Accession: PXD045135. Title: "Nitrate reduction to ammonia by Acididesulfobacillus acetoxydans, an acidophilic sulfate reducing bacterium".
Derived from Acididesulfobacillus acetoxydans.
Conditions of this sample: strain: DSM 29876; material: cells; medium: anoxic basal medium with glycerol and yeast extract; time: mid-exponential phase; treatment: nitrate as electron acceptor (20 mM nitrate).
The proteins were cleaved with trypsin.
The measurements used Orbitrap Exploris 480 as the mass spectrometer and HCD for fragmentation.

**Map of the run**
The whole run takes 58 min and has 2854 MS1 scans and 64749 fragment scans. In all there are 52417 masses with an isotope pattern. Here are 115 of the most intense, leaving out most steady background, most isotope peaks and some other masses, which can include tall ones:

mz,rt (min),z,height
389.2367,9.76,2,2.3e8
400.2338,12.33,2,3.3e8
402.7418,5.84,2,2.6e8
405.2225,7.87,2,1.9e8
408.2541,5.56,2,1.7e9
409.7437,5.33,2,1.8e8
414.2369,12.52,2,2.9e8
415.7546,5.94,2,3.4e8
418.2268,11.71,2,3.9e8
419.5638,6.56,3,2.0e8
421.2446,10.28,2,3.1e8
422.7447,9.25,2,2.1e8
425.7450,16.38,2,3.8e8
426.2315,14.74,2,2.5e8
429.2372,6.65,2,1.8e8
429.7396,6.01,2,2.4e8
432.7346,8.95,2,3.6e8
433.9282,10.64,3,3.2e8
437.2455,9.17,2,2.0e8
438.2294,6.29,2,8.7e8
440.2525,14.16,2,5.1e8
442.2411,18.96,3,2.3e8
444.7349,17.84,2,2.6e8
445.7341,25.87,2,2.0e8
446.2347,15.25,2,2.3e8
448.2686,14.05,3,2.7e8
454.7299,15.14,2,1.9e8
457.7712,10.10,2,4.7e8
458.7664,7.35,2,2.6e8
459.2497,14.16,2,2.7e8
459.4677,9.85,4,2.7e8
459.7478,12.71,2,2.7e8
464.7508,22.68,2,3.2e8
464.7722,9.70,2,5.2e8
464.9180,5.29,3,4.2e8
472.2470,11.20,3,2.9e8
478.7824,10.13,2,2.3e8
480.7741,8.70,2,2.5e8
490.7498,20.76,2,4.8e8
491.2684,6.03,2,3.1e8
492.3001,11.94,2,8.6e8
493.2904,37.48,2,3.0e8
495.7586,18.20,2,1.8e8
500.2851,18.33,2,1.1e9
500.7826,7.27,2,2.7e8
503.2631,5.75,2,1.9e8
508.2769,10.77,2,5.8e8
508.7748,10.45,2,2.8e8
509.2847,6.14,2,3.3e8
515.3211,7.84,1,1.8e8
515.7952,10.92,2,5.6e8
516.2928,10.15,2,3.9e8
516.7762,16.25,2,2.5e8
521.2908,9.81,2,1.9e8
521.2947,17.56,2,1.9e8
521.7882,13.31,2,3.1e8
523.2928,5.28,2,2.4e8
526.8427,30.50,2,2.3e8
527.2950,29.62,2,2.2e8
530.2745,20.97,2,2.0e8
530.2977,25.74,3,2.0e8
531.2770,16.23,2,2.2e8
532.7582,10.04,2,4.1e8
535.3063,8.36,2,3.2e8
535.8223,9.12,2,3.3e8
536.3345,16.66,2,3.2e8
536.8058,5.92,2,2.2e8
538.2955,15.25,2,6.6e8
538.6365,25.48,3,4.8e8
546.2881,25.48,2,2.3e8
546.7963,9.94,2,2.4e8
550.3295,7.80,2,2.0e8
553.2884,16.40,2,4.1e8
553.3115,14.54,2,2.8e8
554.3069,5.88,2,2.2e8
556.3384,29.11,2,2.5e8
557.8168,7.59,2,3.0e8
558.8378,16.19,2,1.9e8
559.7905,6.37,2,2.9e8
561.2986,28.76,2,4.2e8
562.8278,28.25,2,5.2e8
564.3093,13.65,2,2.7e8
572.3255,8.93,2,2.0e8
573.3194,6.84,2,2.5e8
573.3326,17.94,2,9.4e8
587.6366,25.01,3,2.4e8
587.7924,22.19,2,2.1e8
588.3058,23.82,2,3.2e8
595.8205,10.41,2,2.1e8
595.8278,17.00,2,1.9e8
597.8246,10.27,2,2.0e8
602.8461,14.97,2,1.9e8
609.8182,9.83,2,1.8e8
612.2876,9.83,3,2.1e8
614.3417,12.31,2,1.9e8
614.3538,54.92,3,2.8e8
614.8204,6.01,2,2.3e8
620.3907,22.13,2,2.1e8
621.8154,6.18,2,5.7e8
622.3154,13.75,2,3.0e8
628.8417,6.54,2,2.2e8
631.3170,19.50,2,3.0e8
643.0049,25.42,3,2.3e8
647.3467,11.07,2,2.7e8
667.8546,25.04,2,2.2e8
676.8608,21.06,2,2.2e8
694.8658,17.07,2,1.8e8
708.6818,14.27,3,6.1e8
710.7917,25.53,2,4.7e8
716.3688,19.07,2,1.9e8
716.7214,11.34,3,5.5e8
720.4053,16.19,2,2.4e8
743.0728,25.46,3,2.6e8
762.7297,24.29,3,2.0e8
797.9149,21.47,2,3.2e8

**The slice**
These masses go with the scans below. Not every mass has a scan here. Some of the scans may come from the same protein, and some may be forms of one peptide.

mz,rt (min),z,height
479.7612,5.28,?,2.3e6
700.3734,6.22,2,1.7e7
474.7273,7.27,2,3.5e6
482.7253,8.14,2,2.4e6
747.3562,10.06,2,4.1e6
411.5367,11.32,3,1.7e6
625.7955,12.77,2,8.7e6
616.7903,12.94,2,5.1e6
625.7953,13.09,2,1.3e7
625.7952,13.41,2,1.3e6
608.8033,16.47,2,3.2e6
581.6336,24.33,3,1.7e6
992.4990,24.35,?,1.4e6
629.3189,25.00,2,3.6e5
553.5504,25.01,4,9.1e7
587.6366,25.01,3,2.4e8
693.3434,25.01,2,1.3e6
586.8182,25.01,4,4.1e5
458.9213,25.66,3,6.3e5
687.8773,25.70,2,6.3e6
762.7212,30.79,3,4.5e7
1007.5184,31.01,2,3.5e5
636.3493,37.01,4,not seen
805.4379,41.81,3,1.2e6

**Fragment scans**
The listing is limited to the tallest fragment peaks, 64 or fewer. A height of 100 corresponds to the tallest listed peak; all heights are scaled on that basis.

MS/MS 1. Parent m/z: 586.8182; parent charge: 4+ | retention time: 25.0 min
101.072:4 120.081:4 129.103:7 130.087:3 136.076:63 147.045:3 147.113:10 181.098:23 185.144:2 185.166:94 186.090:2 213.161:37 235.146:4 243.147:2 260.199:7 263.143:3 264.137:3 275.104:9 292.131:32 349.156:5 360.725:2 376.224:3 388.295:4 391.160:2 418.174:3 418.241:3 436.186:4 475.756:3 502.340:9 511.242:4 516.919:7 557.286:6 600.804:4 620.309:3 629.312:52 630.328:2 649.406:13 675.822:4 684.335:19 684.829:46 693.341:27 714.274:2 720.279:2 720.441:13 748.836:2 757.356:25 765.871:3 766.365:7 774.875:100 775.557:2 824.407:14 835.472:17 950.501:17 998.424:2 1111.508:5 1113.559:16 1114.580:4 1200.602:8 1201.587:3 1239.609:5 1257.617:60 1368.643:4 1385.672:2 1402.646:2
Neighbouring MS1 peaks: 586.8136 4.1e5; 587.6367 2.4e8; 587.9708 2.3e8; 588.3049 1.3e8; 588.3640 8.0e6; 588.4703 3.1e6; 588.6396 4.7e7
Peak assignments:
| m/z | ion |
|---|---|
| 101.072 | imm Q |
| 120.081 | imm F |
| 129.103 | y1-H2O |
| 130.087 | y1-NH3 |
| 136.076 | imm Y |
| 147.113 | y1 |
| 185.166 | internal LV-CO |
| 186.090 | internal QG |
| 213.161 | internal LV |
| 235.146 | internal VY-CO |
| 243.147 | internal NK |
| 260.199 | y2 |
| 263.143 | internal VY |
| 264.137 | internal YQ-CO |
| 292.131 | internal YQ |
| 360.725 | y6++ |
| 376.224 | internal LVY |
| 388.295 | y3 |
| 418.241 | y7++ |
| 436.186 | internal YQGS |
| 475.756 | y8++ |
| 502.340 | y4 |
| 516.919 | y13+++ |
| 557.286 | y9++ |
| 600.804 | y10++ |
| 620.309 | y11-H2O++ |
| 629.312 | y11++ |
| 630.328 | y16+++ |
| 649.406 | y5 |
| 684.335 | y12-H2O++ |
| 684.829 | y12-NH3++ |
| 693.341 | y12++ |
| 720.441 | y6 |
| 765.871 | y13-H2O++ |
| 766.365 | y13-NH3++ |
| 774.875 | y13++ |
| 824.407 | y14++ |
| 835.472 | y7 |
| 950.501 | y8 |
| 1113.559 | y9 |
| 1200.602 | y10 |
| 1239.609 | y11-H2O |
| 1257.617 | y11 |
| 1368.643 | y12-NH3 |
| 1385.672 | y12 |
Possible peptides:
1) DIQVKLVYQGSYDDAFNKLK (confidence 90%)
From: Bacterial extracellular solute-binding protein (DEACI_1310, A0A8S0XVX2)

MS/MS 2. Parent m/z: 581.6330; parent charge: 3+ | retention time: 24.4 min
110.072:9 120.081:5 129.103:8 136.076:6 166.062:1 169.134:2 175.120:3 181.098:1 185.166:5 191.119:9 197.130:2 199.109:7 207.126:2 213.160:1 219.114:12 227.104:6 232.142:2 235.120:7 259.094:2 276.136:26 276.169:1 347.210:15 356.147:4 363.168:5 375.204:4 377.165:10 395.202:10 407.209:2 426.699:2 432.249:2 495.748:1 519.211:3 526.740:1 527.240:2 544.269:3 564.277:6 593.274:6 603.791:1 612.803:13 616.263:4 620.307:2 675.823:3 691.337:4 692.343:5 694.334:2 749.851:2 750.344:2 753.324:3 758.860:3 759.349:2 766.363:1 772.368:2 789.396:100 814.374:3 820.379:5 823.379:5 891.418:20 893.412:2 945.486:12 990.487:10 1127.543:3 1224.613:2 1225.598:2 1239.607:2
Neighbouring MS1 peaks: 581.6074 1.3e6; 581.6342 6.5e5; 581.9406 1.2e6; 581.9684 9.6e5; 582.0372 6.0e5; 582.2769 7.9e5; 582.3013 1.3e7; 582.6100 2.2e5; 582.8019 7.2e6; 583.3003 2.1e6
Peak assignments: none
Possible peptides: no reliable match

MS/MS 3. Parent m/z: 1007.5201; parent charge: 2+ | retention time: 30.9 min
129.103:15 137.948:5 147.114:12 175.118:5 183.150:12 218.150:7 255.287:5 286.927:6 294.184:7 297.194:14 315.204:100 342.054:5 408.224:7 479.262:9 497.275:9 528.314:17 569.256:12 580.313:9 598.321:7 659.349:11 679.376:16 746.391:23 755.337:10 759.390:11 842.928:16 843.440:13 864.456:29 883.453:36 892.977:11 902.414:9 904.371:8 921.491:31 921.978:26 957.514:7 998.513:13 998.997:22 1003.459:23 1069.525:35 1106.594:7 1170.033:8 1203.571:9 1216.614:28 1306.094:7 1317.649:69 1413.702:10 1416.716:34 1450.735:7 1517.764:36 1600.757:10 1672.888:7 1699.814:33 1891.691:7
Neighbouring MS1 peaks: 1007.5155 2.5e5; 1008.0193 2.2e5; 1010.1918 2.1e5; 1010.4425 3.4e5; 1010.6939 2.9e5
Peak assignments:
| m/z | ion |
|---|---|
| 129.103 | y1-H2O |
| 147.114 | y1 |
| 218.150 | y2 |
| 297.194 | y3-H2O |
| 315.204 | y3 |
| 479.262 | b6-H2O |
| 497.275 | b6 |
| 528.314 | y6 |
| 580.313 | b7-H2O |
| 598.321 | b7 |
| 659.349 | y7 |
| 679.376 | b8-H2O |
| 746.391 | y8 |
| 759.390 | y14++ |
| 864.456 | y16++ |
| 883.453 | y9 |
| 892.977 | y17++ |
| 921.491 | y18++ |
| 998.513 | p-H2O++ |
| 998.997 | p-NH3++ |
| 1069.525 | y10 |
| 1216.614 | y11 |
| 1317.649 | y12 |
| 1416.716 | y13 |
| 1517.764 | y14 |
| 1600.757 | b16 |
| 1699.814 | b17 |
Possible peptides:
1) TAGGPITVTFWHSMGGVPAK (confidence 99%)
From: Bacterial extracellular solute-binding protein (DEACI_1310, A0A8S0XVX2)

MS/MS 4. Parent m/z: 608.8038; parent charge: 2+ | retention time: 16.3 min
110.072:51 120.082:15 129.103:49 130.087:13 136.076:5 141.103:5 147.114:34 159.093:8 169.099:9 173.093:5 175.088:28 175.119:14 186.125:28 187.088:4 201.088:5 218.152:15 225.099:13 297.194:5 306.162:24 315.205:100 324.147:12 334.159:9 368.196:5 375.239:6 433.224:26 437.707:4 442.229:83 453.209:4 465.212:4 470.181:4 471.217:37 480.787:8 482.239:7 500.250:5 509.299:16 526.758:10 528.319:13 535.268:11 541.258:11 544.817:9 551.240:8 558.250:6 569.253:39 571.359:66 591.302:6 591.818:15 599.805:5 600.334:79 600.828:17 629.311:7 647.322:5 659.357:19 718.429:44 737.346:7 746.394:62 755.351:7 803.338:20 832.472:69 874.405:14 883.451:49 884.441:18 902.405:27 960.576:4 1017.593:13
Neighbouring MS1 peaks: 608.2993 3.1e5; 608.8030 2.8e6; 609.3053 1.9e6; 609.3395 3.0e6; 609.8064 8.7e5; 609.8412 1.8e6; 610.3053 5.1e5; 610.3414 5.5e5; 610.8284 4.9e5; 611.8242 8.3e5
Compared with scan 3, this peptide measures about 797.43 Da lighter. Shared peaks include that scan's y1, y2, y3, y6, y7, y8 and y9. Shifted by that mass: scan 3's b16 to 803.338 (b7 here).
Peak assignments:
| m/z | ion |
|---|---|
| 110.072 | imm H |
| 120.082 | imm F |
| 129.103 | y1-H2O |
| 130.087 | y1-NH3 |
| 141.103 | internal PA-CO |
| 147.114 | y1 |
| 159.093 | imm W |
| 169.099 | internal PA |
| 218.152 | y2 |
| 225.099 | internal HS |
| 297.194 | y3-H2O |
| 306.162 | a2 |
| 315.205 | y3 |
| 324.147 | internal WH |
| 334.159 | b2 |
| 433.224 | y9-H2O++ |
| 442.229 | y9++ |
| 453.209 | b3-H2O |
| 471.217 | b3 |
| 526.758 | y10-NH3++ |
| 528.319 | y6 |
| 535.268 | y10++ |
| 558.250 | b4 |
| 599.805 | p-H2O++ |
| 659.357 | y7 |
| 746.394 | y8 |
| 803.338 | b7 |
| 874.405 | a8 |
| 883.451 | y9 |
| 902.405 | b8 |
Possible peptides:
1) FWHSMGGVPAK (confidence 99%)
From: Bacterial extracellular solute-binding protein (DEACI_1310, A0A8S0XVX2)

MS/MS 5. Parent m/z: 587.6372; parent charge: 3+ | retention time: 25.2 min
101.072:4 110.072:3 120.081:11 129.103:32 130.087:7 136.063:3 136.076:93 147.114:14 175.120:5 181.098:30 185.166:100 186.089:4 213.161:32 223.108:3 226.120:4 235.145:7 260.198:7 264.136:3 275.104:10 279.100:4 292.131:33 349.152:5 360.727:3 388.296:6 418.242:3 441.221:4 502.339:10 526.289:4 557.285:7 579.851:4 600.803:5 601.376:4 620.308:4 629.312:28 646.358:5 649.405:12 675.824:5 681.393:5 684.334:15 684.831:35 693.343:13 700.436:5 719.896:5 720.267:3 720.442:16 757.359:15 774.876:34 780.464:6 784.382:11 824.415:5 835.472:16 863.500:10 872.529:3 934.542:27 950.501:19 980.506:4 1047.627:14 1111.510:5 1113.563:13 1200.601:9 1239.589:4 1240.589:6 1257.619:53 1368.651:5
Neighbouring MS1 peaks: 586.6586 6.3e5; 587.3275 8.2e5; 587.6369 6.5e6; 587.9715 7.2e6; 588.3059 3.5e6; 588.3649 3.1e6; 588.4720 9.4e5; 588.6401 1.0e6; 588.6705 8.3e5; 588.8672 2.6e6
Compared with scan 1, the neutral mass is about 583.35 Da lighter. The peaks in common include scan 1's y9++, y10, y10++, y11, y11++, y12++, y13++ and y14++.
Peak assignments:
| m/z | ion |
|---|---|
| 101.072 | imm Q |
| 120.081 | imm F |
| 129.103 | y1-H2O |
| 130.087 | y1-NH3 |
| 136.076 | imm Y |
| 147.114 | y1 |
| 185.166 | a2 |
| 186.089 | internal QG |
| 213.161 | b2 |
| 260.198 | y2 |
| 264.136 | internal YQ-CO |
| 279.100 | internal YD |
| 292.131 | internal YQ |
| 349.152 | internal YQG |
| 360.727 | y6++ |
| 388.296 | y3 |
| 418.242 | y7++ |
| 502.339 | y4 |
| 557.285 | y9++ |
| 600.803 | y10++ |
| 620.308 | y11-H2O++ |
| 629.312 | y11++ |
| 649.405 | y5 |
| 684.334 | y12-H2O++ |
| 684.831 | y12-NH3++ |
| 693.343 | y12++ |
| 720.442 | y6 |
| 774.876 | y13++ |
| 824.415 | y14++ |
| 835.472 | y7 |
| 950.501 | y8 |
| 1113.563 | y9 |
| 1200.601 | y10 |
| 1240.589 | y11-NH3 |
| 1257.619 | y11 |
| 1368.651 | y12-NH3 |
Possible peptides:
1) LVYQGSYDDAFNKLK (confidence 99%)
From: Bacterial extracellular solute-binding protein (DEACI_1310, A0A8S0XVX2)
Likely co-fragmented peptide: KLAYVLEAIR (2+, m/z 588.37): y1 175.120, y6 700.436, y7 863.500, y8 934.542, y9 1047.627

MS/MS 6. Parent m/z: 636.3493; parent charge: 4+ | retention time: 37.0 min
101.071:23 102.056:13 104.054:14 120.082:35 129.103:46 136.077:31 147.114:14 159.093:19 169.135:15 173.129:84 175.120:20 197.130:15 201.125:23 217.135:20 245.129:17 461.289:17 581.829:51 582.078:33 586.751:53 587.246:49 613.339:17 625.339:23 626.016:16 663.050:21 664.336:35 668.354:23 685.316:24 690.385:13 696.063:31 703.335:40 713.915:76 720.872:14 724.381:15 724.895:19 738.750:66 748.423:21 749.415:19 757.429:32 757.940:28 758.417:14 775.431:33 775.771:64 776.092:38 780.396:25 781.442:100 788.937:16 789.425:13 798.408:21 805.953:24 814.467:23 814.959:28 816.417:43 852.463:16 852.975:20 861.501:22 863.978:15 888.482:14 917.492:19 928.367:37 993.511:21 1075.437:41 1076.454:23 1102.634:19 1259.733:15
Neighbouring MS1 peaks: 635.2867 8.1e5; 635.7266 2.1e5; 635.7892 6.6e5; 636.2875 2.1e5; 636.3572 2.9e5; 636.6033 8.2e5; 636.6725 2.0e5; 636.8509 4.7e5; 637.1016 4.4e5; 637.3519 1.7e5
Peak assignments:
| m/z | ion |
|---|---|
| 101.071 | imm Q |
| 102.056 | imm E |
| 129.103 | y1-H2O |
| 147.114 | y1 |
| 159.093 | imm W |
| 461.289 | y3 |
| 685.316 | b7-H2O |
| 703.335 | b7 |
| 713.915 | y12++ |
| 720.872 | b15++ |
| 748.423 | y5 |
| 757.429 | y13++ |
| 798.408 | b8-H2O |
| 805.953 | y14-NH3++ |
| 814.467 | y14++ |
| 816.417 | b8 |
| 861.501 | y6 |
| 863.978 | y15++ |
| 1102.634 | y8 |
Possible peptides:
1) DKAATESLVNSPAGVQILTWWKK (confidence 90%)
From: Bacterial extracellular solute-binding protein (DEACI_1310, A0A8S0XVX2)

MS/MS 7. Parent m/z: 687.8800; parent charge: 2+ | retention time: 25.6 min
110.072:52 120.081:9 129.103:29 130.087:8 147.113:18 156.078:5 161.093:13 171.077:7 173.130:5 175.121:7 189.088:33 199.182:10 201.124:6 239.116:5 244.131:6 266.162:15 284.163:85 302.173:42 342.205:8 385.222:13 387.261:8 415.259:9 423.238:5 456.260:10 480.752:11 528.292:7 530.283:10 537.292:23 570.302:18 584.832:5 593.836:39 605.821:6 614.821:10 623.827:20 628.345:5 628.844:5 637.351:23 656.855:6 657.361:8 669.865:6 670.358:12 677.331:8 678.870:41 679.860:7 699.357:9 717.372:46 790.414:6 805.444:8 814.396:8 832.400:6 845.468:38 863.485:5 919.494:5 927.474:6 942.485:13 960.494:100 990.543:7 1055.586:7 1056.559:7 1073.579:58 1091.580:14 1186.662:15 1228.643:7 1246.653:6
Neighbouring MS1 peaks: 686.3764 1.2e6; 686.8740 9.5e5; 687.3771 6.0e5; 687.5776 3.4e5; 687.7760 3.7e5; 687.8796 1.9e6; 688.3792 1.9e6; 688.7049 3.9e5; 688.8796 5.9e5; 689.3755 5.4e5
Peak assignments:
| m/z | ion |
|---|---|
| 110.072 | imm H |
| 120.081 | imm F |
| 129.103 | y1-H2O |
| 130.087 | y1-NH3 |
| 147.113 | y1 |
| 161.093 | a2 |
| 171.077 | b2-H2O |
| 173.130 | internal SL-CO |
| 189.088 | b2 |
| 201.124 | internal SL |
| 239.116 | internal TH |
| 244.131 | internal DK |
| 266.162 | y2-H2O |
| 284.163 | b3-H2O |
| 302.173 | b3 |
| 342.205 | internal LID |
| 385.222 | y3 |
| 387.261 | a4 |
| 415.259 | b4 |
| 423.238 | y7++ |
| 456.260 | y4 |
| 480.752 | y8++ |
| 528.292 | y9-H2O++ |
| 530.283 | b5 |
| 537.292 | y9++ |
| 570.302 | y5 |
| 584.832 | y10-H2O++ |
| 593.836 | y10++ |
| 605.821 | b11-H2O++ |
| 614.821 | b11++ |
| 628.345 | y11-H2O++ |
| 628.844 | y11-NH3++ |
| 637.351 | y11++ |
| 678.870 | p-H2O++ |
| 699.357 | y6-H2O |
| 717.372 | y6 |
| 805.444 | b7 |
| 845.468 | y7 |
| 919.494 | b8 |
| 942.485 | y8-H2O |
| 960.494 | y8 |
| 1056.559 | y9-NH3 |
| 1073.579 | y9 |
| 1091.580 | b10 |
| 1186.662 | y10 |
| 1228.643 | b11 |
Possible peptides:
1) TSLIDKFNATHK (confidence 99%)
From: Bacterial extracellular solute-binding protein (DEACI_1310, A0A8S0XVX2)

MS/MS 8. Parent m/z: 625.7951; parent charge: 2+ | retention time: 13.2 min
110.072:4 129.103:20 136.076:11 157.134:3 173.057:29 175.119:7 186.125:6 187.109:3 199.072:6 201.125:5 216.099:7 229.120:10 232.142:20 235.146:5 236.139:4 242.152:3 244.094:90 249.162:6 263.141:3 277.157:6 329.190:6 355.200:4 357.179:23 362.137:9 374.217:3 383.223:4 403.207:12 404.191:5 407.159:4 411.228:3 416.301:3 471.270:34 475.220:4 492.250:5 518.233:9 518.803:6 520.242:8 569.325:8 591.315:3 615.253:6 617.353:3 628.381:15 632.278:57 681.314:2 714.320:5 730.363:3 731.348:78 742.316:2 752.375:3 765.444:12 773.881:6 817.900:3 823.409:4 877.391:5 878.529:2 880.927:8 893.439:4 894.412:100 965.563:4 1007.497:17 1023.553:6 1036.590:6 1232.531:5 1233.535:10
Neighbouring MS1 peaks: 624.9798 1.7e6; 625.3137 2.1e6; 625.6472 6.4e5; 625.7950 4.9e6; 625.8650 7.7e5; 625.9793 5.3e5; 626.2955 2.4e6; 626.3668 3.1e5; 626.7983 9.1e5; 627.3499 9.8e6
Peak assignments:
| m/z | ion |
|---|---|
| 136.076 | imm Y |
| 173.057 | b2 |
| 175.119 | y1 |
| 216.099 | a3 |
| 232.142 | y2 |
| 235.146 | internal YV-CO |
| 242.152 | internal GAL |
| 244.094 | b3 |
| 249.162 | internal LY-CO |
| 263.141 | internal YV |
| 277.157 | internal LY |
| 357.179 | b4 |
| 403.207 | y4 |
| 492.250 | a5 |
| 518.233 | y5 |
| 520.242 | b5 |
| 615.253 | y6-NH3 |
| 632.278 | y6 |
| 714.320 | y7-NH3 |
| 731.348 | y7 |
| 877.391 | y8-NH3 |
| 894.412 | y8 |
| 1007.497 | y9 |
Possible peptides:
1) DGALYVNN(+0.98)GNGR (confidence 60%)
2) DGALYVNNGN(+0.98)GR (confidence 40%)
From: Bacterial extracellular solute-binding protein (DEACI_1310, A0A8S0XVX2)

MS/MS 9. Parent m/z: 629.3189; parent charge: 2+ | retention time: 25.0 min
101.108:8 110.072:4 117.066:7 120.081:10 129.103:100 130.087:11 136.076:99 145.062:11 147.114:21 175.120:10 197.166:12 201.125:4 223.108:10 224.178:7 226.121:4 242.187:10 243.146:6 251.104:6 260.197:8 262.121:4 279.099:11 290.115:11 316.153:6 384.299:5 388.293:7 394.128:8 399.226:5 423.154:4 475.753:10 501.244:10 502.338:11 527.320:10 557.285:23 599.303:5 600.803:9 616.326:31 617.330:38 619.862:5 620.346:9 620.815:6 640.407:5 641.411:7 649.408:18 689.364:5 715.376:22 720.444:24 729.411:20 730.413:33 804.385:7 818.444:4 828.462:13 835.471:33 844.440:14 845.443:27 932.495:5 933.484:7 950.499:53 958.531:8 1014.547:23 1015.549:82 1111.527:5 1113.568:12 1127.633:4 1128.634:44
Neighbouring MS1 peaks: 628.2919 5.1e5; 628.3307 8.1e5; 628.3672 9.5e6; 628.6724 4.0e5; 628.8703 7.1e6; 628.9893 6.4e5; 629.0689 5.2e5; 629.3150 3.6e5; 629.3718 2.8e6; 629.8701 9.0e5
Against scan 5, the neutral mass is about 503.27 Da lighter. Recurring here: that scan's y4, y5, y6, y7, y8, y9, y9++ and y10++.
Peak assignments:
| m/z | ion |
|---|---|
| 101.108 | imm K |
| 117.066 | a2 |
| 120.081 | imm F |
| 129.103 | y1-H2O |
| 130.087 | y1-NH3 |
| 136.076 | imm Y |
| 145.062 | b2 |
| 147.114 | y1 |
| 242.187 | y2-H2O |
| 260.197 | y2 |
| 290.115 | b3-H2O |
| 388.293 | y3 |
| 394.128 | internal YDD |
| 423.154 | b4 |
| 475.753 | y8++ |
| 502.338 | y4 |
| 557.285 | y9++ |
| 600.803 | y10++ |
| 649.408 | y5 |
| 720.444 | y6 |
| 818.444 | y7-NH3 |
| 835.471 | y7 |
| 932.495 | y8-H2O |
| 950.499 | y8 |
| 1113.568 | y9 |
Possible peptides:
1) GSYDDAFNKLK (confidence 90%)
From: Bacterial extracellular solute-binding protein (DEACI_1310, A0A8S0XVX2)

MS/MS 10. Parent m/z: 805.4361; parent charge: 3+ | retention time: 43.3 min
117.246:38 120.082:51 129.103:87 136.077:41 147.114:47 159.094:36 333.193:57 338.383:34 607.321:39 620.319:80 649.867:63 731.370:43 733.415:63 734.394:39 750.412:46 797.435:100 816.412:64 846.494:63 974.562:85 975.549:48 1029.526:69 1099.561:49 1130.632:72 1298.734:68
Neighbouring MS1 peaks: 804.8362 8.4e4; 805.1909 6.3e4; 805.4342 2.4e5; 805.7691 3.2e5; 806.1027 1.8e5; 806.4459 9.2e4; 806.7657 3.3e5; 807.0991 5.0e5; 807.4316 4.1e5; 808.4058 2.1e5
Against scan 6, this peptide measures about 128.08 Da lighter. Shared peaks include that scan's b8 and y1. Shifted by that mass, divided by the ion's charge: scan 6's y6 to 733.415 (y5 here), y8 to 974.562 (y7 here), y12++ to 649.867 (y11++ here), y14++ to 750.412 (y13++ here).
Peak assignments:
| m/z | ion |
|---|---|
| 129.103 | y1-H2O |
| 147.114 | y1 |
| 159.094 | imm W |
| 333.193 | y2 |
| 607.321 | b12++ |
| 620.319 | y4 |
| 649.867 | y11++ |
| 733.415 | y5 |
| 750.412 | y13++ |
| 816.412 | b8 |
| 846.494 | y6 |
| 974.562 | y7 |
| 1029.526 | b10 |
| 1130.632 | y9 |
| 1298.734 | y11 |
Possible peptides:
1) DKAATESLVNSPAGVQILTWWK (confidence 99%)
From: Bacterial extracellular solute-binding protein (DEACI_1310, A0A8S0XVX2)

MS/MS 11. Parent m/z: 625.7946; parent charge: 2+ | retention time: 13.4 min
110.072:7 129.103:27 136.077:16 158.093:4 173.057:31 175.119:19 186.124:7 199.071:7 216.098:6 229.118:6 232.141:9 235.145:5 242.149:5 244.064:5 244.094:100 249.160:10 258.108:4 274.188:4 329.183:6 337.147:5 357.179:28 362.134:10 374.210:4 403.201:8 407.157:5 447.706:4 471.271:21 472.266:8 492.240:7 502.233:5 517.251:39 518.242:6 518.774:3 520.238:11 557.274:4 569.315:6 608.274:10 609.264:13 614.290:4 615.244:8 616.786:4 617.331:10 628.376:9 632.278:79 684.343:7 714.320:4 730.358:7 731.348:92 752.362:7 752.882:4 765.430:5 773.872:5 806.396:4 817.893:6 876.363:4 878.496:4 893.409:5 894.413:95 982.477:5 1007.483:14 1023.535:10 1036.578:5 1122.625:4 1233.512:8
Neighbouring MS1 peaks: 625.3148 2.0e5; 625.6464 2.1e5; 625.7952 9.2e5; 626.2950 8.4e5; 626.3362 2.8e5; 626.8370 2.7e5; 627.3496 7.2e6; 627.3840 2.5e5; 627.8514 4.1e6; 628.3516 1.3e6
Peak assignments:
| m/z | ion |
|---|---|
| 136.077 | imm Y |
| 158.093 | y1-NH3 |
| 173.057 | b2 |
| 175.119 | y1 |
| 216.098 | a3 |
| 232.141 | y2 |
| 244.094 | b3 |
| 329.183 | a4 |
| 357.179 | b4 |
| 403.201 | y4 |
| 447.706 | y8++ |
| 502.233 | b5-H2O |
| 518.242 | y5 |
| 520.238 | b5 |
| 615.244 | y6-NH3 |
| 616.786 | p-H2O++ |
| 632.278 | y6 |
| 714.320 | y7-NH3 |
| 731.348 | y7 |
| 894.413 | y8 |
| 1007.483 | y9 |
Possible peptides:
1) DGALYVNN(+0.98)GNGR (confidence 50%)
2) DGALYVN(+0.98)NGNGR (confidence 40%)
From: Bacterial extracellular solute-binding protein (DEACI_1310, A0A8S0XVX2)

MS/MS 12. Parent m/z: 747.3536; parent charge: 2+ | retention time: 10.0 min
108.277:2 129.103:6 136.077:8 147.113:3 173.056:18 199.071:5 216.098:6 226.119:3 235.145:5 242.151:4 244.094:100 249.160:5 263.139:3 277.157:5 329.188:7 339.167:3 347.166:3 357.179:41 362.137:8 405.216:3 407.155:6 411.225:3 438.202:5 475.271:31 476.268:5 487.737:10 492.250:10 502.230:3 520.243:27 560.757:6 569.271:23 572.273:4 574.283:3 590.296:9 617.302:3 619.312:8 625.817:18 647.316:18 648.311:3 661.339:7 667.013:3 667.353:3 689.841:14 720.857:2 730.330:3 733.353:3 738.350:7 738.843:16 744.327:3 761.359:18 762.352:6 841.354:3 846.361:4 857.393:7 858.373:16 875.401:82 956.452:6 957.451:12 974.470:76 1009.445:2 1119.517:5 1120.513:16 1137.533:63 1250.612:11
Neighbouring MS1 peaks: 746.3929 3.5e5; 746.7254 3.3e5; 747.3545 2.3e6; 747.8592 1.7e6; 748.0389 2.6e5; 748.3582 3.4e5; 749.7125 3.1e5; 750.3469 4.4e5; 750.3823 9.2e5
Peak assignments:
| m/z | ion |
|---|---|
| 129.103 | y1-H2O |
| 136.077 | imm Y |
| 147.113 | y1 |
| 173.056 | b2 |
| 216.098 | a3 |
| 235.145 | internal YV-CO |
| 242.151 | internal GAL |
| 244.094 | b3 |
| 249.160 | internal LY-CO |
| 263.139 | internal YV |
| 277.157 | internal LY |
| 339.167 | b4-H2O |
| 357.179 | b4 |
| 405.216 | internal GALY |
| 438.202 | y8++ |
| 475.271 | y4 |
| 487.737 | y9++ |
| 492.250 | a5 |
| 502.230 | b5-H2O |
| 520.243 | b5 |
| 560.757 | y10-NH3++ |
| 569.271 | y10++ |
| 572.273 | y5-H2O |
| 590.296 | y5 |
| 617.302 | y11-NH3++ |
| 619.312 | b6 |
| 625.817 | y11++ |
| 647.316 | y6 |
| 661.339 | y12++ |
| 689.841 | y13++ |
| 733.353 | b7 |
| 738.350 | p-H2O++ |
| 738.843 | p-NH3++ |
| 744.327 | y7-NH3 |
| 761.359 | y7 |
| 857.393 | y8-H2O |
| 858.373 | y8-NH3 |
| 875.401 | y8 |
| 956.452 | y9-H2O |
| 957.451 | y9-NH3 |
| 974.470 | y9 |
| 1119.517 | y10-H2O |
| 1120.513 | y10-NH3 |
| 1137.533 | y10 |
| 1250.612 | y11 |
Possible peptides:
1) DGALYVNNGN(+0.98)GRDK (confidence 98%)
From: Bacterial extracellular solute-binding protein (DEACI_1310, A0A8S0XVX2)

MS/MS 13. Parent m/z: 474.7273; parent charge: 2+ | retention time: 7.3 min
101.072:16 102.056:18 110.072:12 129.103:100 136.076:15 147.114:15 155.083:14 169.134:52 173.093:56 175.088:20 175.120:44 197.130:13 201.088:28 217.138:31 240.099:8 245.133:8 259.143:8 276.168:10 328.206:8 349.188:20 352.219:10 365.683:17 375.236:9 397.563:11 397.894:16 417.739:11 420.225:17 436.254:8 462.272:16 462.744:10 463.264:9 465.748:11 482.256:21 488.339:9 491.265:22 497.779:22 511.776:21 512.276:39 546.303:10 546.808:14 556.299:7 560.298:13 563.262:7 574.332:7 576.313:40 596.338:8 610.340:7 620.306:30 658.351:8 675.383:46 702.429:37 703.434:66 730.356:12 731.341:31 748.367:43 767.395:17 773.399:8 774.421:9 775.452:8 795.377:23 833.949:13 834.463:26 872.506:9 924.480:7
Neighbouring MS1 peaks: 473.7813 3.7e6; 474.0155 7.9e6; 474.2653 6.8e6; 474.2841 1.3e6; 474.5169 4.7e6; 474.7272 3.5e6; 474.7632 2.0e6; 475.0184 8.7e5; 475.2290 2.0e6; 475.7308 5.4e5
Peak assignments:
| m/z | ion |
|---|---|
| 101.072 | imm Q |
| 102.056 | imm E |
| 129.103 | y1-H2O |
| 147.114 | y1 |
| 173.093 | a2 |
| 201.088 | b2 |
| 349.188 | y2 |
| 365.683 | y6-H2O++ |
| 420.225 | y3 |
| 491.265 | y4 |
| 620.306 | y5 |
| 730.356 | y6-H2O |
| 731.341 | y6-NH3 |
| 748.367 | y6 |
Possible peptides:
1) AEQEAAW(+15.99)K (confidence 90%)
From: Bacterial extracellular solute-binding protein (DEACI_1310, A0A8S0XVX2)

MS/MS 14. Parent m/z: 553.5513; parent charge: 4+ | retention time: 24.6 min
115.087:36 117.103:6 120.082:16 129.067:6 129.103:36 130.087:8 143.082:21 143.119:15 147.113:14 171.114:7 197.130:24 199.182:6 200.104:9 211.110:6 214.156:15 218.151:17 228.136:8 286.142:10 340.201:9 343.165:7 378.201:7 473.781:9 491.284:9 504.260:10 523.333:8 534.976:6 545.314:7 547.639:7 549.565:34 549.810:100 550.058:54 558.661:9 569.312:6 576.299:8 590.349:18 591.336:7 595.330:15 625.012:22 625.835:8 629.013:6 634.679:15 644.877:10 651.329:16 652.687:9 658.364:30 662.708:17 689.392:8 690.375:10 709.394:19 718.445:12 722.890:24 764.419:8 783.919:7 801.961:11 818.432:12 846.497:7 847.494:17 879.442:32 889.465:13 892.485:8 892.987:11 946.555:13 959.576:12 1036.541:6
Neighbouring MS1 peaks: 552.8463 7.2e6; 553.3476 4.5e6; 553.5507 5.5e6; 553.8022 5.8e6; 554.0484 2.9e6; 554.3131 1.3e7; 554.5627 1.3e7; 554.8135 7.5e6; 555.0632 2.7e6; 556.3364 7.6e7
Peak assignments:
| m/z | ion |
|---|---|
| 115.087 | a2 |
| 120.082 | imm F |
| 129.103 | y1-H2O |
| 130.087 | y1-NH3 |
| 143.082 | b2 |
| 147.113 | y1 |
| 200.104 | b3 |
| 218.151 | y2 |
| 286.142 | internal GLD |
| 340.201 | internal PNK |
| 595.330 | y16+++ |
| 625.835 | y11++ |
| 689.392 | y6 |
| 690.375 | y19+++ |
| 722.890 | y13++ |
| 818.432 | y7 |
| 889.465 | y8 |
| 892.485 | y16++ |
| 892.987 | y16++ isotope |
| 1036.541 | y9 |
Possible peptides:
1) AAGLDPNKPPLTFAEVEKDAK (confidence 99%)
From: Bacterial extracellular solute-binding protein (DEACI_1310, A0A8S0XVX2)
Likely co-fragmented peptide: QIANNAGKEGSVVVEKVLSSGK (4+, m/z 554.31): y4 378.201, y5 491.284, y6 590.349, y7 718.445, y8 847.494

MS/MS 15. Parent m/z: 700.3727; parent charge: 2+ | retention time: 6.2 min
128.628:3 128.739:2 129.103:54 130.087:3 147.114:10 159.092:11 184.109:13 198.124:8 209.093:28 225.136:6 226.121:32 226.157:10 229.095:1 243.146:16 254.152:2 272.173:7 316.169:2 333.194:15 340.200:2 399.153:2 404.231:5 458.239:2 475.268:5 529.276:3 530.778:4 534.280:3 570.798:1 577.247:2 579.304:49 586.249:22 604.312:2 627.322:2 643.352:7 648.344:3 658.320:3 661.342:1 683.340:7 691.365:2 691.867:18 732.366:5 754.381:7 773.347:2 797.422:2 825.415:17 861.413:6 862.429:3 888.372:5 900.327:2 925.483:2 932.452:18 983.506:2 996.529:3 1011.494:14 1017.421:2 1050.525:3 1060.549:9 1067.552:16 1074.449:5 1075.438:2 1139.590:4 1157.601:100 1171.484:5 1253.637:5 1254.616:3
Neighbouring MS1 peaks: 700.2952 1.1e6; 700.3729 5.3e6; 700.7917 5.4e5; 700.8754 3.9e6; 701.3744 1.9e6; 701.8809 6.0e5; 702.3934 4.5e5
Peak assignments:
| m/z | ion |
|---|---|
| 129.103 | y1-H2O |
| 130.087 | y1-NH3 |
| 147.114 | y1 |
| 159.092 | imm W |
| 225.136 | b2-H2O |
| 226.121 | b2-NH3 |
| 226.157 | internal KP |
| 243.146 | b2 |
| 316.169 | y2-NH3 |
| 333.194 | y2 |
| 340.200 | b3 |
| 404.231 | y3 |
| 458.239 | y4-NH3 |
| 475.268 | y4 |
| 530.778 | y9++ |
| 534.280 | b10++ |
| 579.304 | y10++ |
| 604.312 | y5 |
| 627.322 | b11++ |
| 643.352 | y11++ |
| 683.340 | internal PKAEQE |
| 691.365 | p-H2O++ |
| 691.867 | p-NH3++ |
| 732.366 | y6 |
| 861.413 | y7 |
| 925.483 | b8 |
| 932.452 | y8 |
| 1050.525 | b10-NH3 |
| 1060.549 | y9 |
| 1067.552 | b10 |
| 1139.590 | y10-H2O |
| 1157.601 | y10 |
| 1253.637 | b11 |
Possible peptides:
1) NKPKAEQEAAWK (confidence 99%)
From: Bacterial extracellular solute-binding protein (DEACI_1310, A0A8S0XVX2)
Likely co-fragmented peptide: GGNPGEDDEAGEPR (2+, m/z 700.29): b3 229.095, y2 272.173, y5 529.276, y6 658.320, y7 773.347, y8 888.372, y9 1017.421

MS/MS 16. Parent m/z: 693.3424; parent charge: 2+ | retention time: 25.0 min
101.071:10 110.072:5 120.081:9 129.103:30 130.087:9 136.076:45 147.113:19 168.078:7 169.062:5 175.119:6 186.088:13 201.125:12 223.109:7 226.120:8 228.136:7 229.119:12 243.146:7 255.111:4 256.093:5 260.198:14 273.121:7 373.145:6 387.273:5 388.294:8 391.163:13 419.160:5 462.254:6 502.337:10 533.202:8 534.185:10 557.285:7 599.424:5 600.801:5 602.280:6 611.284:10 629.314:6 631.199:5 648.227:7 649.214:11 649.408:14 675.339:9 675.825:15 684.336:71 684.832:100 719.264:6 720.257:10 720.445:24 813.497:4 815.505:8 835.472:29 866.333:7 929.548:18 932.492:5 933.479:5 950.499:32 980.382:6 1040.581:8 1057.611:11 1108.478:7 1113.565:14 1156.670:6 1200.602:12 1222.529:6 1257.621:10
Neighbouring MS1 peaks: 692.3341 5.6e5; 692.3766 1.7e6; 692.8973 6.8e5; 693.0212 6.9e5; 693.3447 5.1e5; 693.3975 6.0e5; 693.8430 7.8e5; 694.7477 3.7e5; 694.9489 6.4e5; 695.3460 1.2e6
Against scan 9, the neutral mass is about 128.05 Da heavier. The peaks in common include scan 9's y4, y5, y6, y7, y8, y9, y9++ and y10++.
Peak assignments:
| m/z | ion |
|---|---|
| 101.071 | a1 |
| 120.081 | imm F |
| 129.103 | y1-H2O |
| 130.087 | y1-NH3 |
| 136.076 | imm Y |
| 147.113 | y1 |
| 168.078 | b2-H2O |
| 169.062 | b2-NH3 |
| 186.088 | b2 |
| 243.146 | internal NK |
| 255.111 | b3-H2O |
| 256.093 | b3-NH3 |
| 260.198 | y2 |
| 273.121 | b3 |
| 388.294 | y3 |
| 419.160 | b4-NH3 |
| 502.337 | y4 |
| 533.202 | b5-H2O |
| 534.185 | b5-NH3 |
| 557.285 | y9++ |
| 600.801 | y10++ |
| 611.284 | b11-H2O++ |
| 629.314 | y11++ |
| 648.227 | b6-H2O |
| 649.214 | b6-NH3 |
| 649.408 | y5 |
| 684.336 | p-H2O++ |
| 684.832 | p-NH3++ |
| 719.264 | b7-H2O |
| 720.257 | b7-NH3 |
| 720.445 | y6 |
| 835.472 | y7 |
| 866.333 | b8-H2O |
| 932.492 | y8-H2O |
| 933.479 | y8-NH3 |
| 950.499 | y8 |
| 980.382 | b9-H2O |
| 1108.478 | b10-H2O |
| 1113.565 | y9 |
| 1200.602 | y10 |
| 1257.621 | y11 |
Possible peptides:
1) QGSYDDAFNKLK (confidence 99%)
From: Bacterial extracellular solute-binding protein (DEACI_1310, A0A8S0XVX2)

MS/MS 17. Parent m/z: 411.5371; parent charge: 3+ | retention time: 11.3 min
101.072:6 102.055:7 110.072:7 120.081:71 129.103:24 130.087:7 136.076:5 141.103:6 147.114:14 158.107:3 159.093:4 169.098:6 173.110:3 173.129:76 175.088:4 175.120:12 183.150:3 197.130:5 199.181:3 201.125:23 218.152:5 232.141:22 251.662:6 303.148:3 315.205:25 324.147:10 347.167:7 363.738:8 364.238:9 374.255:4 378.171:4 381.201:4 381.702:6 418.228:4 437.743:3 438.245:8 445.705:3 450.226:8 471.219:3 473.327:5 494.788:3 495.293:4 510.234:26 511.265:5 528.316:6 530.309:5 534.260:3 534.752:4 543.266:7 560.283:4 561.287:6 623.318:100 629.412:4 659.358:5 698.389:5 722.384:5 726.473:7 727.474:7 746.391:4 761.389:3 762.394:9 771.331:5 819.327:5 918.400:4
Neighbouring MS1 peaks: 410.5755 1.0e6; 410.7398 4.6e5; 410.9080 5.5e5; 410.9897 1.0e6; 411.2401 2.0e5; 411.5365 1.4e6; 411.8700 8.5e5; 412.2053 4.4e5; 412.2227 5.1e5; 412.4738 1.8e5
Relative to scan 4, the neutral mass is about 16.00 Da heavier. Shared peaks include scan 4's y1, y2, y3, y6, y7 and y8. Moved by the same mass, divided by the ion's charge: scan 4's b7 to 819.327, b8 to 918.400, y9++ to 450.226, y10++ to 543.266.
Peak assignments:
| m/z | ion |
|---|---|
| 110.072 | imm H |
| 120.081 | imm F |
| 129.103 | y1-H2O |
| 130.087 | y1-NH3 |
| 147.114 | y1 |
| 158.107 | y3++ |
| 159.093 | imm W |
| 201.125 | y2-NH3 |
| 218.152 | y2 |
| 315.205 | y3 |
| 450.226 | y9++ |
| 528.316 | y6 |
| 534.260 | y10-H2O++ |
| 534.752 | y10-NH3++ |
| 543.266 | y10++ |
| 659.358 | y7 |
| 746.391 | y8 |
| 819.327 | b7 |
| 918.400 | b8 |
Possible peptides:
1) FWH(+15.99)SMGGVPAK (confidence 50%)
2) FWHSM(+15.99)GGVPAK (confidence 40%)
3) FW(+15.99)HSMGGVPAK (confidence 10%)
From: Bacterial extracellular solute-binding protein (DEACI_1310, A0A8S0XVX2)

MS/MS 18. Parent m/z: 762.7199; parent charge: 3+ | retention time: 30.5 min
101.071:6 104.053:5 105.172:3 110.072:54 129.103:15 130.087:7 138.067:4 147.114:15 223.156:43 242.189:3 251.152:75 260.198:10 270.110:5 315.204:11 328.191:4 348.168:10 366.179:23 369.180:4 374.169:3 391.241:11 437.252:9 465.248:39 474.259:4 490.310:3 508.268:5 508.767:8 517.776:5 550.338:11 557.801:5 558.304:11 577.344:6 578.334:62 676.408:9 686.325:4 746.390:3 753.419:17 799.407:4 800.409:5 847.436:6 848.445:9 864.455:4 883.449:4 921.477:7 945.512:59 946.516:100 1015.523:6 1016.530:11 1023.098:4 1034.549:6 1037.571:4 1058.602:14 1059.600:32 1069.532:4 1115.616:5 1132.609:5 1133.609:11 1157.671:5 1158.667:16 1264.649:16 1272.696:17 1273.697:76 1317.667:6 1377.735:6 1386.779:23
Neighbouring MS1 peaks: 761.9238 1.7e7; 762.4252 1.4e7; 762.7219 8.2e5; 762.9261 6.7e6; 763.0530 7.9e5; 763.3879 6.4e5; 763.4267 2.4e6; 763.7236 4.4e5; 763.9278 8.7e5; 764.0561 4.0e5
Against scan 3, the neutral mass is about 272.11 Da heavier. Recurring here: that scan's y1, y3, y8, y9, y10, y16++ and y18++.
Peak assignments:
| m/z | ion |
|---|---|
| 101.071 | imm Q |
| 104.053 | imm M |
| 110.072 | imm H |
| 129.103 | y1-H2O |
| 130.087 | y1-NH3 |
| 147.114 | y1 |
| 315.204 | y3 |
| 374.169 | b4 |
| 746.390 | y8 |
| 864.455 | y16++ |
| 883.449 | y9 |
| 921.477 | y18++ |
| 1069.532 | y10 |
Possible peptides:
1) SGQTAGGPITVTFWHSMGGVPAK (confidence 90%)
From: Bacterial extracellular solute-binding protein (DEACI_1310, A0A8S0XVX2)
Likely co-fragmented peptide: HLDVLPGDVSVMLK (2+, m/z 761.92): b2 251.152, y2 260.198, b3 366.179, y3 391.241, b4 465.248, y4 490.310, y5 577.344, b5 578.334, y6 676.408, b8 847.436, y9 945.512, y10 1058.602, b11 1132.609, y11 1157.671, y12 1272.696

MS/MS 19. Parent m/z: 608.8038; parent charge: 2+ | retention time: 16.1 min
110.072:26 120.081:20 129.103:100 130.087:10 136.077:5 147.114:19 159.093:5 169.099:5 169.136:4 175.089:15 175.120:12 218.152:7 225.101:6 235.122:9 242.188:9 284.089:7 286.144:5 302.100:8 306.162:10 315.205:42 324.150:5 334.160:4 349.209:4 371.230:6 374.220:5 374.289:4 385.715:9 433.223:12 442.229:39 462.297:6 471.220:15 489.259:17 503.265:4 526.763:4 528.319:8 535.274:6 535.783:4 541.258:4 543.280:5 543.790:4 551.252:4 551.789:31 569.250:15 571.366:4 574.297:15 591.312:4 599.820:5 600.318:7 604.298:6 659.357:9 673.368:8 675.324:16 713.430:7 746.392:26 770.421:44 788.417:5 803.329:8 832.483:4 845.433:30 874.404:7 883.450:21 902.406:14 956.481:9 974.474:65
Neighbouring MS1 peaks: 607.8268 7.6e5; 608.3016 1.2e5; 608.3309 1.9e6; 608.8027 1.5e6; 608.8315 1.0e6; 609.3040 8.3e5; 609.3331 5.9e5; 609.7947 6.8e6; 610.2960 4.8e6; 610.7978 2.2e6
The same precursor as scan 4 and at about the same time. The peaks in common include that scan's y2, y3, y6, y7, y8, y9, y9++ and y10++.
Peak assignments:
| m/z | ion |
|---|---|
| 110.072 | imm H |
| 120.081 | imm F |
| 129.103 | y1-H2O |
| 130.087 | y1-NH3 |
| 147.114 | y1 |
| 159.093 | imm W |
| 218.152 | y2 |
| 306.162 | a2 |
| 315.205 | y3 |
| 334.160 | b2 |
| 433.223 | y9-H2O++ |
| 442.229 | y9++ |
| 471.220 | b3 |
| 526.763 | y10-NH3++ |
| 528.319 | y6 |
| 535.274 | y10++ |
| 659.357 | y7 |
| 746.392 | y8 |
| 803.329 | b7 |
| 874.404 | a8 |
| 883.450 | y9 |
| 902.406 | b8 |
Possible peptides:
1) FWHSMGGVPAK (confidence 99%)
From: Bacterial extracellular solute-binding protein (DEACI_1310, A0A8S0XVX2)

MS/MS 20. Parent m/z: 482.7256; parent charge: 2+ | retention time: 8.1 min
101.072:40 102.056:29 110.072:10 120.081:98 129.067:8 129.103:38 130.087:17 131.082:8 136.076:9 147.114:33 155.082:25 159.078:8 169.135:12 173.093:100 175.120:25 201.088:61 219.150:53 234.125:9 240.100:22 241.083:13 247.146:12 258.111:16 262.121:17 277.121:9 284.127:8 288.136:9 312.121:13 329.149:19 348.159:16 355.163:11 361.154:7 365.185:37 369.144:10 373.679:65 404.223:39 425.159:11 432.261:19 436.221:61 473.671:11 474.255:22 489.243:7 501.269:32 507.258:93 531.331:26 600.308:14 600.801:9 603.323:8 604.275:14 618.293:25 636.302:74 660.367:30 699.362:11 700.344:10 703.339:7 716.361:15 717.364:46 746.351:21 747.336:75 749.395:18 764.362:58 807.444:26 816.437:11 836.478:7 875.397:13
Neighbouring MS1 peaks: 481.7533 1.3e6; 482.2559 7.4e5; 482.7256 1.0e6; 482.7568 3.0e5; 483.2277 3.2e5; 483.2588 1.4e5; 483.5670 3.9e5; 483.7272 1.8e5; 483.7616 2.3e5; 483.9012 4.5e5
Compared with scan 13, this peptide measures about 16.00 Da heavier. Recurring here: that scan's b2 and y1. Moved by the same mass: that scan's y2 to 365.185, y3 to 436.221, y4 to 507.258, y5 to 636.302, y6 to 764.362.
Peak assignments:
| m/z | ion |
|---|---|
| 101.072 | imm Q |
| 102.056 | imm E |
| 129.103 | y1-H2O |
| 130.087 | y1-NH3 |
| 147.114 | y1 |
| 173.093 | a2 |
| 201.088 | b2 |
| 240.100 | internal EQ-H2O |
| 258.111 | internal EQ |
| 312.121 | b3-NH3 |
| 329.149 | b3 |
| 348.159 | y2-NH3 |
| 361.154 | internal AAW(+31.99) |
| 365.185 | y2 |
| 373.679 | y6-H2O++ |
| 436.221 | y3 |
| 507.258 | y4 |
| 618.293 | y5-H2O |
| 636.302 | y5 |
| 746.351 | y6-H2O |
| 747.336 | y6-NH3 |
| 764.362 | y6 |
| 875.397 | y7-H2O |
Possible peptides:
1) AEQEAAW(+31.99)K (confidence 90%)
From: Bacterial extracellular solute-binding protein (DEACI_1310, A0A8S0XVX2)

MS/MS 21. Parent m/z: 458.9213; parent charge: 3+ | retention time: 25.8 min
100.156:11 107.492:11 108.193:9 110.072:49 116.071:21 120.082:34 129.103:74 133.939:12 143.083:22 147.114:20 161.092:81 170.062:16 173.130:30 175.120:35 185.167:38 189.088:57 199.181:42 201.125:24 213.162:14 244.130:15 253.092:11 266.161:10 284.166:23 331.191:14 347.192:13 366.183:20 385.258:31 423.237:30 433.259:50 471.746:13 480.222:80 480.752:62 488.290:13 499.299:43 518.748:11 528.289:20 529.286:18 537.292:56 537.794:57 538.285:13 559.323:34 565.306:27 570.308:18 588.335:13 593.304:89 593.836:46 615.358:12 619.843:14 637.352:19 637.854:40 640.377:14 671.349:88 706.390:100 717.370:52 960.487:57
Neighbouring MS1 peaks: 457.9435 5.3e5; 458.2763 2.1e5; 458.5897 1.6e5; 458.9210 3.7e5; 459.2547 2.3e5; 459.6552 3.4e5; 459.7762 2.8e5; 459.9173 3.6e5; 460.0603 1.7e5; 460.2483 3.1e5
The same neutral mass as scan 7, in a different charge state and at about the same time. Recurring here: that scan's y5, y6, y7++, y8, y8++, y9++, y10++ and y11++.
Peak assignments:
| m/z | ion |
|---|---|
| 110.072 | imm H |
| 120.082 | imm F |
| 129.103 | y1-H2O |
| 147.114 | y1 |
| 161.092 | a2 |
| 189.088 | b2 |
| 266.161 | y2-H2O |
| 423.237 | y7++ |
| 471.746 | y8-H2O++ |
| 480.752 | y8++ |
| 528.289 | y9-H2O++ |
| 537.292 | y9++ |
| 537.794 | y9++ isotope |
| 570.308 | y5 |
| 593.836 | y10++ |
| 637.352 | y11++ |
| 640.377 | b6-H2O |
| 717.370 | y6 |
| 960.487 | y8 |
Possible peptides:
1) TSLIDKFNATHK (confidence 99%)
From: Bacterial extracellular solute-binding protein (DEACI_1310, A0A8S0XVX2)

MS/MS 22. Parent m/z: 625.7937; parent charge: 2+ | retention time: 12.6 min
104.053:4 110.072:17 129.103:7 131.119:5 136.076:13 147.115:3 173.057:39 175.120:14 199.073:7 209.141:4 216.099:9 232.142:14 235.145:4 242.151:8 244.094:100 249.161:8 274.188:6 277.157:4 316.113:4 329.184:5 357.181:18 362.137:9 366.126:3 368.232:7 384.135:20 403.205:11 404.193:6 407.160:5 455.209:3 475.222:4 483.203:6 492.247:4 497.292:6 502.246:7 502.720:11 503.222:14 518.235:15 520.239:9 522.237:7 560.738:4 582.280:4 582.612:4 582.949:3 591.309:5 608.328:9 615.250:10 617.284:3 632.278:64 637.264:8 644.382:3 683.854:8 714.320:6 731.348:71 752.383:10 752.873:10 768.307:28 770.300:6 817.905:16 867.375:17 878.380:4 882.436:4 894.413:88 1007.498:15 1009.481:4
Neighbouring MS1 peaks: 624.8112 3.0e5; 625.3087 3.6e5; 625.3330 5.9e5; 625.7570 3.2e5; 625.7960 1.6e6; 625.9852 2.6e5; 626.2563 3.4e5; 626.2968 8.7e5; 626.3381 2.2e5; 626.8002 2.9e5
Relative to scan 12, the neutral mass is about 243.12 Da lighter. The peaks in common include scan 12's b2, b3, b4 and b5. Moved by the same mass: scan 12's y6 to 404.193 (y4 here), y7 to 518.235 (y5 here), y8 to 632.278 (y6 here), y9 to 731.348 (y7 here), y10 to 894.413 (y8 here).
Peak assignments:
| m/z | ion |
|---|---|
| 136.076 | imm Y |
| 173.057 | b2 |
| 175.120 | y1 |
| 216.099 | a3 |
| 232.142 | y2 |
| 242.151 | internal GAL |
| 244.094 | b3 |
| 249.161 | internal LY-CO |
| 277.157 | internal LY |
| 329.184 | a4 |
| 357.181 | b4 |
| 404.193 | y4 |
| 492.247 | a5 |
| 518.235 | y5 |
| 520.239 | b5 |
| 615.250 | y6-NH3 |
| 617.284 | p-NH3++ |
| 632.278 | y6 |
| 714.320 | y7-NH3 |
| 731.348 | y7 |
| 894.413 | y8 |
| 1007.498 | y9 |
Possible peptides:
1) DGALYVNNGN(+0.98)GR (confidence 65%)
2) DGALYVNN(+0.98)GNGR (confidence 30%)
From: Bacterial extracellular solute-binding protein (DEACI_1310, A0A8S0XVX2)

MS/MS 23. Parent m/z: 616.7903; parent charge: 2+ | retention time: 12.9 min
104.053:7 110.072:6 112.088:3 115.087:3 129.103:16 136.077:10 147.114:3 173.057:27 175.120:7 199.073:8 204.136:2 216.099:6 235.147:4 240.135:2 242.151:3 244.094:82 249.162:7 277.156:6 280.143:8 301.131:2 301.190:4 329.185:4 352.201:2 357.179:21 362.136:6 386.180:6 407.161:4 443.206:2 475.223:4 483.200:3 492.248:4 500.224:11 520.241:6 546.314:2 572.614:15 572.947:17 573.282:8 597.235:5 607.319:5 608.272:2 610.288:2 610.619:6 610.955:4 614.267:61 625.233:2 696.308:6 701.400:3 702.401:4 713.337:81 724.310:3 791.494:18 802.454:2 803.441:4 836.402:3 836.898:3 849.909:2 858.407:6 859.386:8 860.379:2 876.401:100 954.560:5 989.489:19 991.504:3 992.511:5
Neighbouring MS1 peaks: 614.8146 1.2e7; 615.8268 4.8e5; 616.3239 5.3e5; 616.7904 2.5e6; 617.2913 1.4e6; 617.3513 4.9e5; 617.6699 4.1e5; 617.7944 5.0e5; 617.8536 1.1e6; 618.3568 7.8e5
Against scan 12, this peptide measures about 261.13 Da lighter. Recurring here: scan 12's b2, b3, b4 and b5. Shifted by that mass: that scan's y6 to 386.180 (y4 here), y7 to 500.224 (y5 here), y8 to 614.267 (y6 here), y9 to 713.337 (y7 here), y10 to 876.401 (y8 here).
Peak assignments:
| m/z | ion |
|---|---|
| 112.088 | imm R-NH3 |
| 136.077 | imm Y |
| 173.057 | b2 |
| 175.120 | y1 |
| 216.099 | a3 |
| 242.151 | internal GAL |
| 244.094 | b3 |
| 249.162 | internal LY-CO |
| 277.156 | internal LY |
| 329.185 | a4 |
| 357.179 | b4 |
| 386.180 | y4 |
| 483.200 | y5-NH3 |
| 492.248 | a5 |
| 500.224 | y5 |
| 520.241 | b5 |
| 597.235 | y6-NH3 |
| 608.272 | p-NH3++ |
| 614.267 | y6 |
| 696.308 | y7-NH3 |
| 713.337 | y7 |
| 876.401 | y8 |
| 989.489 | y9 |
Possible peptides:
1) DGALYVNNGN(-17.03)GR (confidence 65%)
2) DGALYVNN(-17.03)GNGR (confidence 5%)
3) none of these (confidence 30%)
From: Bacterial extracellular solute-binding protein (DEACI_1310, A0A8S0XVX2), if the peptide is right

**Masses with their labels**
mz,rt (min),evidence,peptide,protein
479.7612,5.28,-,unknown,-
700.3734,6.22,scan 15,NKPKAEQEAAWK,Bacterial extracellular solute-binding protein (A0A8S0XVX2)
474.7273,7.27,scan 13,AEQEAAW(+15.99)K,Bacterial extracellular solute-binding protein (A0A8S0XVX2)
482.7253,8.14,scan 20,AEQEAAW(+31.99)K,Bacterial extracellular solute-binding protein (A0A8S0XVX2)
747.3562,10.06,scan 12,DGALYVNNGN(+0.98)GRDK,Bacterial extracellular solute-binding protein (A0A8S0XVX2)
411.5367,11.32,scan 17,FWH(+15.99)SMGGVPAK (site uncertain),Bacterial extracellular solute-binding protein (A0A8S0XVX2)
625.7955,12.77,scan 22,DGALYVNNGN(+0.98)GR (site uncertain),Bacterial extracellular solute-binding protein (A0A8S0XVX2)
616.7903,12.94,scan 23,DGALYVNNGN(-17.03)GR (uncertain),"Bacterial extracellular solute-binding protein (A0A8S0XVX2), if the peptide is right"
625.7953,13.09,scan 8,DGALYVNN(+0.98)GNGR (site uncertain),Bacterial extracellular solute-binding protein (A0A8S0XVX2)
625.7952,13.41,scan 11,DGALYVNN(+0.98)GNGR (site uncertain),Bacterial extracellular solute-binding protein (A0A8S0XVX2)
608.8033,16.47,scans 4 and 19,FWHSMGGVPAK,Bacterial extracellular solute-binding protein (A0A8S0XVX2)
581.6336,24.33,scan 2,unknown,-
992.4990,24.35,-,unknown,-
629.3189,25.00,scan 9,GSYDDAFNKLK,Bacterial extracellular solute-binding protein (A0A8S0XVX2)
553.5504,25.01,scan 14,AAGLDPNKPPLTFAEVEKDAK,Bacterial extracellular solute-binding protein (A0A8S0XVX2)
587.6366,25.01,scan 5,LVYQGSYDDAFNKLK,Bacterial extracellular solute-binding protein (A0A8S0XVX2)
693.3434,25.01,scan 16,QGSYDDAFNKLK,Bacterial extracellular solute-binding protein (A0A8S0XVX2)
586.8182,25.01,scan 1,DIQVKLVYQGSYDDAFNKLK,Bacterial extracellular solute-binding protein (A0A8S0XVX2)
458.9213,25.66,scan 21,TSLIDKFNATHK,Bacterial extracellular solute-binding protein (A0A8S0XVX2)
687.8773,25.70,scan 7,TSLIDKFNATHK,Bacterial extracellular solute-binding protein (A0A8S0XVX2)
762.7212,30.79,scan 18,SGQTAGGPITVTFWHSMGGVPAK,Bacterial extracellular solute-binding protein (A0A8S0XVX2)
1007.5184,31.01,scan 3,TAGGPITVTFWHSMGGVPAK,Bacterial extracellular solute-binding protein (A0A8S0XVX2)
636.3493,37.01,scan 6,DKAATESLVNSPAGVQILTWWKK,Bacterial extracellular solute-binding protein (A0A8S0XVX2)
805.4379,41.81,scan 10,DKAATESLVNSPAGVQILTWWK,Bacterial extracellular solute-binding protein (A0A8S0XVX2)

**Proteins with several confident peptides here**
- Scans 1, 3, 4, 5, 6, 7, 8, 9, 10, 11, 12, 13, 14, 15, 16, 17, 18, 19, 20, 21 and 22: 15 peptides of Bacterial extracellular solute-binding protein (DEACI_1310, A0A8S0XVX2). These scans cover residues 31-53, 56-87, 165-185, 215-249 and 326-337 of its 450 residues. Scan 23 may belong here too.